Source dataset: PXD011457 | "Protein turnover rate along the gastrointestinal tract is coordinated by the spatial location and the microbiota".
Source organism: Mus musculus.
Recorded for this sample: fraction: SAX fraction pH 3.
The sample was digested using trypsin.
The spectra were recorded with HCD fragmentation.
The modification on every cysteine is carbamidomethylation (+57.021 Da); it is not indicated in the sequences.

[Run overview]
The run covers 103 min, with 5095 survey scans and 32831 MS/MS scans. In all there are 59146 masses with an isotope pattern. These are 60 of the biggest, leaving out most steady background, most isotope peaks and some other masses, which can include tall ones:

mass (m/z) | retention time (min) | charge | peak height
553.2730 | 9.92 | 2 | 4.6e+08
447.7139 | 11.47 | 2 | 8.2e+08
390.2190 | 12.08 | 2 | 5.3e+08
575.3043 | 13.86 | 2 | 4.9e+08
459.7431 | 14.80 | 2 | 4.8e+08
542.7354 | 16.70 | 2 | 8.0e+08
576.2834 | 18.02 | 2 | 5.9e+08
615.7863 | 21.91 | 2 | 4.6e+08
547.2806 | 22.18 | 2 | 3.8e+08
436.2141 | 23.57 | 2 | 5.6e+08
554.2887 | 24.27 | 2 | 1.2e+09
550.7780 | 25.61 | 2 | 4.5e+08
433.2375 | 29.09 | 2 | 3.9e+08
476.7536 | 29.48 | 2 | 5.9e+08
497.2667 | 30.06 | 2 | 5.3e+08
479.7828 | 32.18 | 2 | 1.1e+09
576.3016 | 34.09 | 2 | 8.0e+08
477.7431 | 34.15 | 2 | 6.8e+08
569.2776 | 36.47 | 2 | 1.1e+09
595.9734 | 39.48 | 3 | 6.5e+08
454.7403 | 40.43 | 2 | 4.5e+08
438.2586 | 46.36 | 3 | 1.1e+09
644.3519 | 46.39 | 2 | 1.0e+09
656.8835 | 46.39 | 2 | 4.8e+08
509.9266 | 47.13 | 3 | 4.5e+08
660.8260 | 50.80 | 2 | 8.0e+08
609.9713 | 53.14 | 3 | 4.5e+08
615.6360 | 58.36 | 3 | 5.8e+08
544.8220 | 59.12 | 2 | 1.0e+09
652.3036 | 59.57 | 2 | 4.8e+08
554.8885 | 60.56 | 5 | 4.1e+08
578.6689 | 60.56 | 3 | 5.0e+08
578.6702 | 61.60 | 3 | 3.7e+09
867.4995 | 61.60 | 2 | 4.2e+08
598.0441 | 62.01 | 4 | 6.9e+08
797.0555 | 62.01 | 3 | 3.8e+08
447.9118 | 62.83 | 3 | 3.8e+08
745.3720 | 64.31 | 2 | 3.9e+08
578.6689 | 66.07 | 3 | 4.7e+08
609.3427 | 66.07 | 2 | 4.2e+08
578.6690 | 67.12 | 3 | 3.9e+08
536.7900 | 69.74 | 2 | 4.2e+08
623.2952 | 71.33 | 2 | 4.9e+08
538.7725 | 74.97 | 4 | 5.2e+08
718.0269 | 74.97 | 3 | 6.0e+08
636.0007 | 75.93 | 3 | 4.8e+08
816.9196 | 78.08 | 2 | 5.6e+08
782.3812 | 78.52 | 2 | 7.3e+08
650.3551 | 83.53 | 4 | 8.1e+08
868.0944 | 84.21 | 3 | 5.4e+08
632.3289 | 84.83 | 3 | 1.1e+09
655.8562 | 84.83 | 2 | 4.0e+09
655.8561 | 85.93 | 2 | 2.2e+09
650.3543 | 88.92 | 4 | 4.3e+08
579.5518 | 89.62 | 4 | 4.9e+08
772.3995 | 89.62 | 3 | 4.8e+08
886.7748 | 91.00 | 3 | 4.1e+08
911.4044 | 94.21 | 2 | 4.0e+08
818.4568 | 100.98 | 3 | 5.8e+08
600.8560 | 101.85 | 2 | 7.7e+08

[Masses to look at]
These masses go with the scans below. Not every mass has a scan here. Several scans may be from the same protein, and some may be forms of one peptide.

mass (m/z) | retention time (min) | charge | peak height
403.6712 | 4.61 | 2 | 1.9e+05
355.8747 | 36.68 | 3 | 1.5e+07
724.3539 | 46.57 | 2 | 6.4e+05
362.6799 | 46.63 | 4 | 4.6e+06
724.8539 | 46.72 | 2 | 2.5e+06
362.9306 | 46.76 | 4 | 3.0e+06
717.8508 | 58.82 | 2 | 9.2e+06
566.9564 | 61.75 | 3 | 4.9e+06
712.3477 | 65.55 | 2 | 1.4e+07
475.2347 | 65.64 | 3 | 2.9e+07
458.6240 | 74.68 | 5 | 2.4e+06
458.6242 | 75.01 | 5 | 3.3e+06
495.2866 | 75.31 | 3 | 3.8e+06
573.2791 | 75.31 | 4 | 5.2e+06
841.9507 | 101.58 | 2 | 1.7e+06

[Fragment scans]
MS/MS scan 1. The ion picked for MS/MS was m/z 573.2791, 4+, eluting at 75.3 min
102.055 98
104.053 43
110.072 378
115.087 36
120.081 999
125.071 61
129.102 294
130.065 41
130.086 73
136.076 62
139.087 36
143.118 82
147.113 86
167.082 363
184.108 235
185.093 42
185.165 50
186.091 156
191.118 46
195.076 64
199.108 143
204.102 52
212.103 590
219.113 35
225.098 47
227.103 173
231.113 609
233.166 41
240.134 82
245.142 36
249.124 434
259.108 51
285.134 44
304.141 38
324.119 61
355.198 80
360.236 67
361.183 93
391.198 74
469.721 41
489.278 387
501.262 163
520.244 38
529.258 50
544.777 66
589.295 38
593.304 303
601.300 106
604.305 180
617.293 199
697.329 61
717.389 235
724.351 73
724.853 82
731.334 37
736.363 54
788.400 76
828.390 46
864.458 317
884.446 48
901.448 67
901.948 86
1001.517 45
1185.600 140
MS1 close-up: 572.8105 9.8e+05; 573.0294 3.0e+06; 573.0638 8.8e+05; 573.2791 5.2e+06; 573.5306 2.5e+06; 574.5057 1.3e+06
Assigned peaks: a1 (102.055) | immonium H (110.072) | immonium F (120.081) | y1-H2O (129.102) | y1-NH3 (130.086) | y1 (147.113) | internal-PS-H2O (167.082) | internal-PN-CO (184.108) | internal-PS (185.093) | internal-PE-CO (199.108) | internal-PN (212.103) | internal-SH (225.098) | internal-PE (227.103) | y4++ (245.142) | a2 (249.124) | b2-H2O (259.108) | internal-HF (285.134) | internal-PEK (355.198) | y3 (360.236) | internal-KFD (391.198) | y4 (489.278) | y8++ (501.262) | internal-EKFD (520.244) | y9++ (544.777) | y10++ (593.304) | y15+++ (601.300) | y5 (604.305) | internal-PEKFD (617.293) | internal-PSHFLD (697.329) | y6 (717.389) | y12++ (724.351) | y12++ isotope (724.853) | y13++ (788.400) | y7 (864.458) | y15++ (901.448) | y15++ isotope (901.948) | y8 (1001.517) | y10 (1185.600)
Proposed peptides:
* EFPNPEKFDPSHFLDERGK as its M+1 isotope 0.98

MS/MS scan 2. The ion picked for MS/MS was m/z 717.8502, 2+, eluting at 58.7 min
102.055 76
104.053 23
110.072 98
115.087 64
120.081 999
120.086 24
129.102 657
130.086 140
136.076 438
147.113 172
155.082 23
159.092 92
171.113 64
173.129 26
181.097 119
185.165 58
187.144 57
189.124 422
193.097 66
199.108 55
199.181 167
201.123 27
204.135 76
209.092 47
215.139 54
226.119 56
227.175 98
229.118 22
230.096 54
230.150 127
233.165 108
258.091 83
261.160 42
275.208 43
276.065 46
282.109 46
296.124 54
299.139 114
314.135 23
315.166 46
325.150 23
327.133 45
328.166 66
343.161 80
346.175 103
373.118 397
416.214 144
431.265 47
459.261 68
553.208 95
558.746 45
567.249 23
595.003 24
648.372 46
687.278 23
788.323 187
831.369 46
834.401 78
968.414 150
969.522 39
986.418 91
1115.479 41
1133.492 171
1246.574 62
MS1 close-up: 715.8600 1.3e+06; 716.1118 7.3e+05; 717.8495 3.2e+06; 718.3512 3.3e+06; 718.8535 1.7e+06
Assigned peaks: immonium E (102.055) | immonium F (120.081) | y2-H2O (171.113) | y2 (189.124) | b2 (230.150) | internal-DPT-H2O (296.124) | internal-DPT (314.135) | internal-KGE (315.166) | internal-PTF-H2O (328.166) | internal-PTF (346.175) | internal-PCD (373.118) | b4 (416.214) | y4-H2O (431.265) | internal-PTFI (459.261) | b10++ (567.249) | b7 (788.323) | b9-H2O (968.414) | b9 (986.418) | b10-H2O (1115.479) | b10 (1133.492) | b11 (1246.574)
Proposed peptides:
* TKGEPCDPTFILG 0.99

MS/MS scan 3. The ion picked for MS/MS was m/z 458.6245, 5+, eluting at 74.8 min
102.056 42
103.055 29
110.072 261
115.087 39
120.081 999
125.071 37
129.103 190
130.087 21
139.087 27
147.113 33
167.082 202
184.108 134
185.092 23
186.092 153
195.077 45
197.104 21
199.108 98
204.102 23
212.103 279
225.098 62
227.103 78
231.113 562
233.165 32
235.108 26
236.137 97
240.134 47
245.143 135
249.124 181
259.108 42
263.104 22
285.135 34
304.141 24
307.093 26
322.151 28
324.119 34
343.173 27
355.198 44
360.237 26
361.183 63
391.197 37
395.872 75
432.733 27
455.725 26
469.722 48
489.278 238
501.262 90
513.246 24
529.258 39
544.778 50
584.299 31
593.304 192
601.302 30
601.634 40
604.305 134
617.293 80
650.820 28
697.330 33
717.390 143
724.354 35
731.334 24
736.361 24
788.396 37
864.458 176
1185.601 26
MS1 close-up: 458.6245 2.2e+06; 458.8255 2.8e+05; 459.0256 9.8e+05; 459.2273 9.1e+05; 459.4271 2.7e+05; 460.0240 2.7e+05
Assigned peaks: a1 (102.056) | immonium H (110.072) | immonium F (120.081) | y1-H2O (129.103) | y1-NH3 (130.087) | y1 (147.113) | internal-PS-H2O (167.082) | internal-PN-CO (184.108) | internal-PS (185.092) | internal-SH-CO (197.104) | internal-PE-CO (199.108) | internal-PN (212.103) | internal-SH (225.098) | internal-PE (227.103) | internal-FD-CO (235.108) | y4-H2O++ (236.137) | y4++ (245.143) | a2 (249.124) | b2-H2O (259.108) | internal-FD (263.104) | internal-HF (285.135) | internal-PSH-H2O (304.141) | internal-PSH (322.151) | internal-ERG (343.173) | internal-PEK (355.198) | y3 (360.237) | internal-KFD (391.197) | y10+++ (395.872) | y7++ (432.733) | y4 (489.278) | y8++ (501.262) | internal-HFLD (513.246) | y9++ (544.778) | y10-H2O++ (584.299) | y10++ (593.304) | y15+++ (601.302) | y15+++ isotope (601.634) | y5 (604.305) | internal-PEKFD (617.293) | y11++ (650.820) | internal-PSHFLD (697.330) | y6 (717.390) | y12++ (724.354) | y13++ (788.396) | y7 (864.458) | y10 (1185.601)
Proposed peptides:
* EFPNPEKFDPSHFLDERGK 0.99

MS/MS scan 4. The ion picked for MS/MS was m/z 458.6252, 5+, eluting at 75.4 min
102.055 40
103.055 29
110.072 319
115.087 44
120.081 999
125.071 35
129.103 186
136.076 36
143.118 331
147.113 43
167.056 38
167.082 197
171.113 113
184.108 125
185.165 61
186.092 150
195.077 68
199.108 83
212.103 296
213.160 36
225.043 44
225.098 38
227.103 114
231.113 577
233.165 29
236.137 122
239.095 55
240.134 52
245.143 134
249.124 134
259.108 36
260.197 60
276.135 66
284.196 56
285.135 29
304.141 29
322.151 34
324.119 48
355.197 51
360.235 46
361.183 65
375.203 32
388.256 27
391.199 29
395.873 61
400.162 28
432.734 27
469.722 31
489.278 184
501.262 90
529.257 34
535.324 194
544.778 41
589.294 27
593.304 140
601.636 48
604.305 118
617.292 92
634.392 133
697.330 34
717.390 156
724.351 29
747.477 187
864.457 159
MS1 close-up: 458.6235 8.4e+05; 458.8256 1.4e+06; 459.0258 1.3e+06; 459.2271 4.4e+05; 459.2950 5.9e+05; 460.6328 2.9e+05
The same precursor as scan 3. The peaks in common include scan 3's y6, y7, y7++, y8++, y9++, y10++, y10+++ and y12++.
Assigned peaks: a1 (102.055) | immonium H (110.072) | immonium F (120.081) | y1-H2O (129.103) | y1 (147.113) | internal-PN-CO (184.108) | internal-PE-CO (199.108) | internal-PN (212.103) | internal-SH (225.098) | internal-PE (227.103) | y4-H2O++ (236.137) | y4++ (245.143) | a2 (249.124) | b2-H2O (259.108) | internal-HF (285.135) | internal-PSH-H2O (304.141) | internal-PSH (322.151) | internal-PEK (355.197) | y3 (360.235) | internal-KFD (391.199) | y10+++ (395.873) | y7++ (432.734) | y4 (489.278) | y8++ (501.262) | y9++ (544.778) | y10++ (593.304) | y5 (604.305) | internal-PEKFD (617.292) | internal-PSHFLD (697.330) | y6 (717.390) | y12++ (724.351) | y7 (864.457)
Proposed peptides:
* EFPNPEKFDPSHFLDERGK 0.99

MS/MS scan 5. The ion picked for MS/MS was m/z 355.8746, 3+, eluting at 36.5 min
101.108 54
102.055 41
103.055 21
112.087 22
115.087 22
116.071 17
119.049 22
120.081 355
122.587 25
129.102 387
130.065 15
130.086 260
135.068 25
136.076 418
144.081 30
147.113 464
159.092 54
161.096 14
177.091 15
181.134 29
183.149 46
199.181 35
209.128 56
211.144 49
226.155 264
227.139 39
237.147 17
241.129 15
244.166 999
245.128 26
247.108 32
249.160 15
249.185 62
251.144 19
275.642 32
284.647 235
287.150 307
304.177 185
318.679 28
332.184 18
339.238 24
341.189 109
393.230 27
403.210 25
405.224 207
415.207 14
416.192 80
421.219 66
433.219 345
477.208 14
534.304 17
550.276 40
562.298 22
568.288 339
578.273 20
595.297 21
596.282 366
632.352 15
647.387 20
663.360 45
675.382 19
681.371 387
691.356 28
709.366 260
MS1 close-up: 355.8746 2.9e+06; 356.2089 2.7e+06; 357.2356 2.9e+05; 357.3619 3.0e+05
Assigned peaks: immonium K (101.108) | immonium E (102.055) | immonium R-NH3 (112.087) | immonium F (120.081) | y2++ (122.587) | y1-H2O (129.102) | y1-NH3 (130.086) | immonium Y (136.076) | b2-NH3++ (144.081) | y1 (147.113) | internal-IP-CO (183.149) | internal-IP (211.144) | y2-H2O (226.155) | y2-NH3 (227.139) | y2 (244.166) | b2-NH3 (287.150) | b2 (304.177) | y3-H2O (339.238) | a3 (405.224) | b3-H2O (415.207) | b3-NH3 (416.192) | b3 (433.219) | internal-REYL (562.298) | a4 (568.288) | b4-H2O (578.273) | b4 (596.282) | a5 (681.371) | b5-H2O (691.356) | b5 (709.366)
Proposed peptides:
* FREYLIPK 0.99

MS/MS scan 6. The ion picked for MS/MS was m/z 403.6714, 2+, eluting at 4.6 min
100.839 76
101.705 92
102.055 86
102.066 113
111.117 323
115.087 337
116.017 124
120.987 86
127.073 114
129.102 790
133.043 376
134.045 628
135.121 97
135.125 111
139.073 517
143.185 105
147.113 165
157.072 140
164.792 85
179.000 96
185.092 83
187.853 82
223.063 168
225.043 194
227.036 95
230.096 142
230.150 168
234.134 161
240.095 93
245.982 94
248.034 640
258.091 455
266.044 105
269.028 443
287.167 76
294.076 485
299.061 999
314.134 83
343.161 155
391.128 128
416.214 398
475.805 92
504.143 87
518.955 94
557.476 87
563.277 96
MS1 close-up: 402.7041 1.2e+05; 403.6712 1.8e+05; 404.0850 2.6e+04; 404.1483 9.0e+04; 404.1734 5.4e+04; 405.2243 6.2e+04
Assigned peaks: immonium E (102.055) | immonium C(cam) (133.043) | y1 (134.045) | b2 (230.150) | y2 (294.076) | y3 (391.128) | b4 (416.214)
Proposed peptides:
* TKGEPCD 0.98

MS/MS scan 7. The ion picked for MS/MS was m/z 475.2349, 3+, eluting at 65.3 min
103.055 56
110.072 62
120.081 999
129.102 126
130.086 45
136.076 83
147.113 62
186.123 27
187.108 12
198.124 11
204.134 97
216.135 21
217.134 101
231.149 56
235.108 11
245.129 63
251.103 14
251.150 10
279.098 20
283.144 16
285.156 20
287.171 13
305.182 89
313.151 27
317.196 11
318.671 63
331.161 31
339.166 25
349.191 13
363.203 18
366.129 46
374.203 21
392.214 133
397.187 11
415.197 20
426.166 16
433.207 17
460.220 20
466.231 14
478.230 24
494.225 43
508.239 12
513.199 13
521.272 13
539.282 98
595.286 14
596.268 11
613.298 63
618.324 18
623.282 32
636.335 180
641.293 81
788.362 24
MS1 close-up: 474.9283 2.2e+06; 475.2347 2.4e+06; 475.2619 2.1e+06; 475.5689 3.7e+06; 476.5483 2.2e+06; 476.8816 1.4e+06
Assigned peaks: immonium F (120.081) | y1-H2O (129.102) | y1-NH3 (130.086) | immonium Y (136.076) | y1 (147.113) | y2-H2O (186.123) | y2-NH3 (187.108) | b2-H2O (198.124) | y2 (204.134) | b2 (216.135) | internal-FP-CO (217.134) | internal-FS (235.108) | internal-FP (245.129) | internal-DY-CO (251.103) | internal-DY (279.098) | y3-H2O (287.171) | y3 (305.182) | b3-H2O (313.151) | y6++ (318.671) | b3 (331.161) | internal-SDY (366.129) | y4-H2O (374.203) | y4 (392.214) | internal-DYF (426.166) | internal-PFST (433.207) | a4 (466.231) | b4 (494.225) | internal-SDYF (513.199) | y5-H2O (521.272) | y5 (539.282) | y10-NH3++ (596.268) | a5 (613.298) | y6-H2O (618.324) | b5-H2O (623.282) | y6 (636.335) | b5 (641.293) | b6 (788.362)
Proposed peptides:
* KSDYFFPFSTGK 0.99

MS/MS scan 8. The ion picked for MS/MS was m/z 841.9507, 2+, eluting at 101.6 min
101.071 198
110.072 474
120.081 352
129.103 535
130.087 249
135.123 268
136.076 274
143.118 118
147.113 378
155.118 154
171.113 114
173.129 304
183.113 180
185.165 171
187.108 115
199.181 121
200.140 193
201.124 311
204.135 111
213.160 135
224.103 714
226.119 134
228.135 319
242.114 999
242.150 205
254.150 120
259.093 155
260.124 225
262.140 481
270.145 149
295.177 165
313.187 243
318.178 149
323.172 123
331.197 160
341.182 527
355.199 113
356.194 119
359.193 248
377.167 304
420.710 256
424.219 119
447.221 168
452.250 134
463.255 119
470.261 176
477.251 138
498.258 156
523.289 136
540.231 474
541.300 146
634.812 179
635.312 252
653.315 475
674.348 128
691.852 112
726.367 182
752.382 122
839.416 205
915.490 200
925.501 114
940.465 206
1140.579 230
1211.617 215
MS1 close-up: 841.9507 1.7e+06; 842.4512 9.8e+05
Assigned peaks: y1-H2O (129.103) | y1-NH3 (130.087) | immonium Y (136.076) | y1 (147.113) | b3-H2O (242.114) | b3 (260.124) | y2 (262.140) | a4 (331.197) | b4-H2O (341.182) | b4 (359.193) | y3 (377.167) | internal-SVLY (463.255) | y4 (540.231) | y5 (653.315) | y6 (752.382) | y7 (839.416) | y8 (940.465) | y10 (1140.579) | y11 (1211.617)
Proposed peptides:
* GTTVIASLTSVLYDDK 0.99

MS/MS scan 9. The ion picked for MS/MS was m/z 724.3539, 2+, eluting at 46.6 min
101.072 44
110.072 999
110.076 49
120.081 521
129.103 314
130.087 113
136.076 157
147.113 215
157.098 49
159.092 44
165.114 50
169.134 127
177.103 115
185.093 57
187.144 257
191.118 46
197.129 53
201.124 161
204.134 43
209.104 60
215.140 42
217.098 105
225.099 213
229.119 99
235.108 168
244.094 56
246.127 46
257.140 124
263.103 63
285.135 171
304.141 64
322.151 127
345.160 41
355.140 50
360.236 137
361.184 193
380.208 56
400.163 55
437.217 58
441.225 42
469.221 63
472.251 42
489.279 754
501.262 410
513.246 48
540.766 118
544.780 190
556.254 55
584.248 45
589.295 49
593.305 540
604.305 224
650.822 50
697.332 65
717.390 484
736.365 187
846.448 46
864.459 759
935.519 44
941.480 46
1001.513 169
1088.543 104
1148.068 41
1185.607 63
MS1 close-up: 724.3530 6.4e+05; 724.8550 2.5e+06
Compared with scan 3, the neutral mass is about 841.39 Da lighter. The peaks in common include scan 3's y5, y6, y7, y8++, y9++, y10, y10++ and y11++.
Assigned peaks: immonium H (110.072) | immonium F (120.081) | y1-H2O (129.103) | y1-NH3 (130.087) | y1 (147.113) | internal-PS-CO (157.098) | internal-PS (185.093) | internal-LD-CO (201.124) | y2 (204.134) | internal-SH (225.099) | internal-LD (229.119) | a2 (235.108) | internal-HF-CO (257.140) | b2 (263.103) | internal-HF (285.135) | internal-PSH-H2O (304.141) | internal-PSH (322.151) | y3 (360.236) | internal-PSHF (469.221) | y4-NH3 (472.251) | y4 (489.279) | y8++ (501.262) | internal-HFLD (513.246) | y9++ (544.780) | a5 (556.254) | b5 (584.248) | y10++ (593.305) | y5 (604.305) | y11++ (650.822) | internal-PSHFLD (697.332) | y6 (717.390) | y7-H2O (846.448) | y7 (864.459) | y8 (1001.513) | y9 (1088.543) | y10 (1185.607)
Proposed peptides:
* FDPSHFLDERGK 0.99

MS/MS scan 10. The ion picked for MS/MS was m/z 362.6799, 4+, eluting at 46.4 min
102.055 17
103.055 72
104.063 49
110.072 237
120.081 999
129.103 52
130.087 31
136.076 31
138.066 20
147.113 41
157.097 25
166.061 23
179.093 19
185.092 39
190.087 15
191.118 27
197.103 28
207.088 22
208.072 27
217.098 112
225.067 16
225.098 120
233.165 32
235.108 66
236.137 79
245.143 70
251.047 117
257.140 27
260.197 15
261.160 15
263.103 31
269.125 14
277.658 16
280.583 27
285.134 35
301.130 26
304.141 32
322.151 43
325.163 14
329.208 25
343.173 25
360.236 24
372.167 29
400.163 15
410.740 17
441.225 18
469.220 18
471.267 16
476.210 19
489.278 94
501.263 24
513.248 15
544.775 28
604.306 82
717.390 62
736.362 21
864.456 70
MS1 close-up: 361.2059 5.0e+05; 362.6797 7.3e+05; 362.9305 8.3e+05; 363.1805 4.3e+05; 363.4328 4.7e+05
Same neutral mass as scan 9, in a different charge state and at about the same time. Shared peaks include scan 9's y1, y3, y4, y5, y6, y7, y8++ and y9++.
Assigned peaks: immonium E (102.055) | immonium H (110.072) | immonium F (120.081) | y1-H2O (129.103) | y1-NH3 (130.087) | y1 (147.113) | internal-PS-CO (157.097) | internal-PS (185.092) | internal-SH-CO (197.103) | internal-SH-H2O (207.088) | internal-SH (225.098) | internal-FL-CO (233.165) | a2 (235.108) | y4-H2O++ (236.137) | y4++ (245.143) | internal-HF-CO (257.140) | internal-FL (261.160) | b2 (263.103) | internal-HF (285.134) | internal-PSH-H2O (304.141) | internal-PSH (322.151) | internal-ERG-H2O (325.163) | internal-ERG (343.173) | y3 (360.236) | internal-SHF (372.167) | internal-PSHF (469.220) | y4-H2O (471.267) | y4 (489.278) | y8++ (501.263) | internal-HFLD (513.248) | y9++ (544.775) | y5 (604.306) | y6 (717.390) | y7 (864.456)
Proposed peptides:
* FDPSHFLDERGK 0.99

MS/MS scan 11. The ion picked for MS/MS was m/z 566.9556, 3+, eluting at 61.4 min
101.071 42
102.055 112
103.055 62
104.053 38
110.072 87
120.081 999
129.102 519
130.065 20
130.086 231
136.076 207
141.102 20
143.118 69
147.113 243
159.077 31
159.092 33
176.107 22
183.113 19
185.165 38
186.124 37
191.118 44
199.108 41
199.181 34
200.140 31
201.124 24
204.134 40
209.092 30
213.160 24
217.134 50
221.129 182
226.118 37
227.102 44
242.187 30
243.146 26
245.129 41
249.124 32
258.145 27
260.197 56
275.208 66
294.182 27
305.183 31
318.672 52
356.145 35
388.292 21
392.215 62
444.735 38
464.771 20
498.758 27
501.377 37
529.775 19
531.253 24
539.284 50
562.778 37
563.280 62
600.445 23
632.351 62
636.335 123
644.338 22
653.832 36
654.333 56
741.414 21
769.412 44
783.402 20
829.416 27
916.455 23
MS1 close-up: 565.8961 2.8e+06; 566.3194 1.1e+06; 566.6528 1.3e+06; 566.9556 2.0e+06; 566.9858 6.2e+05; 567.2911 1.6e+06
Compared with scan 7, this peptide measures about 275.16 Da heavier. Shared peaks include scan 7's y1, y2, y3, y4, y5, y6 and y6++. Moved by the same mass: that scan's b5 to 916.455 (b7 here).
Assigned peaks: immonium F (120.081) | y1-H2O (129.102) | y1-NH3 (130.086) | immonium Y (136.076) | y1 (147.113) | internal-TG (159.077) | y2-H2O (186.124) | y2 (204.134) | internal-FP-CO (217.134) | internal-FP (245.129) | y3 (305.183) | y6++ (318.672) | y4 (392.215) | y5 (539.284) | y6 (636.335) | b10++ (654.333) | y7 (783.402) | b7 (916.455)
Proposed peptides:
* FKKSDYFFPFSTGK 0.99

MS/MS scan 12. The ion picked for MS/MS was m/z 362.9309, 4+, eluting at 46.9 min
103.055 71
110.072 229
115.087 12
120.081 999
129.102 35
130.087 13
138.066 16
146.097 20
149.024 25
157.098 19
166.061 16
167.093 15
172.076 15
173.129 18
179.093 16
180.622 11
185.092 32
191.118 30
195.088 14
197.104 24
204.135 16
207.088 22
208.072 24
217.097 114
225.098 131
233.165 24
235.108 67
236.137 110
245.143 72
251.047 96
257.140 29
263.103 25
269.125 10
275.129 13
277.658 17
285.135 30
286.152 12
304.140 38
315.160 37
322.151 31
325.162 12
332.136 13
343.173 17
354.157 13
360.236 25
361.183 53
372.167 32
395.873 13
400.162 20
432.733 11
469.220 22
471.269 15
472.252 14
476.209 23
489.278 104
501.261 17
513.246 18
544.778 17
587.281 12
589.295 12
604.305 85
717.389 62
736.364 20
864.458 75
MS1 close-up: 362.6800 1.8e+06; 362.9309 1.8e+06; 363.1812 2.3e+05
Assigned peaks: immonium H (110.072) | immonium F (120.081) | y1-H2O (129.102) | y1-NH3 (130.087) | internal-PS-CO (157.098) | y3++ (180.622) | internal-PS (185.092) | internal-SH-CO (197.104) | y2 (204.135) | internal-SH-H2O (207.088) | internal-SH (225.098) | a2 (235.108) | y4-H2O++ (236.137) | y4++ (245.143) | internal-HF-CO (257.140) | b2 (263.103) | internal-HF (285.135) | internal-ER (286.152) | internal-PSH-H2O (304.140) | internal-PSH (322.151) | internal-ERG-H2O (325.162) | internal-ERG (343.173) | internal-SHF-H2O (354.157) | y3 (360.236) | internal-SHF (372.167) | y10+++ (395.873) | y7++ (432.733) | internal-PSHF (469.220) | y4-H2O (471.269) | y4-NH3 (472.252) | y4 (489.278) | y8++ (501.261) | internal-HFLD (513.246) | y9++ (544.778) | y5-NH3 (587.281) | y5 (604.305) | y6 (717.389) | y7 (864.458)
Proposed peptides:
* FDPSHFLDERGK as its M+1 isotope 0.99

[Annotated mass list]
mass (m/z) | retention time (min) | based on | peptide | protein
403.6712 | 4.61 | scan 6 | TKGEPCD | Cyp2c65
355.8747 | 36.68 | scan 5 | FREYLIPK | Cyp2c65
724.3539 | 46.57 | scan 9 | FDPSHFLDERGK | Cyp2c65
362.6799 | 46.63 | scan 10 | FDPSHFLDERGK | Cyp2c65
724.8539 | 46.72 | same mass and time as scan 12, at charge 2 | FDPSHFLDERGK as its M+1 isotope | Cyp2c65
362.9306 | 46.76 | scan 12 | FDPSHFLDERGK as its M+1 isotope | Cyp2c65
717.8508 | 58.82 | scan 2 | TKGEPCDPTFILG | Cyp2c65
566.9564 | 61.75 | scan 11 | FKKSDYFFPFSTGK | Cyp2c65
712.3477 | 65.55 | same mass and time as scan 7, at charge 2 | KSDYFFPFSTGK | Cyp2c65
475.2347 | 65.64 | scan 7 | KSDYFFPFSTGK | Cyp2c65
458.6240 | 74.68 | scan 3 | EFPNPEKFDPSHFLDERGK | Cyp2c65
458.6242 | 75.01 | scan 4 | EFPNPEKFDPSHFLDERGK | Cyp2c65
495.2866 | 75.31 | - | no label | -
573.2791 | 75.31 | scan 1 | EFPNPEKFDPSHFLDERGK as its M+1 isotope | Cyp2c65
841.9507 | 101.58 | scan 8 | GTTVIASLTSVLYDDK | Cyp2c65

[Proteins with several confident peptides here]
- Scans 1, 2, 3, 4, 5, 6, 7, 8, 9, 10, 11 and 12: 8 peptides of unspecific monooxygenase (Cyp2c65, Q148B1). These scans cover residues 159-171 and 376-432 of its 490 residues.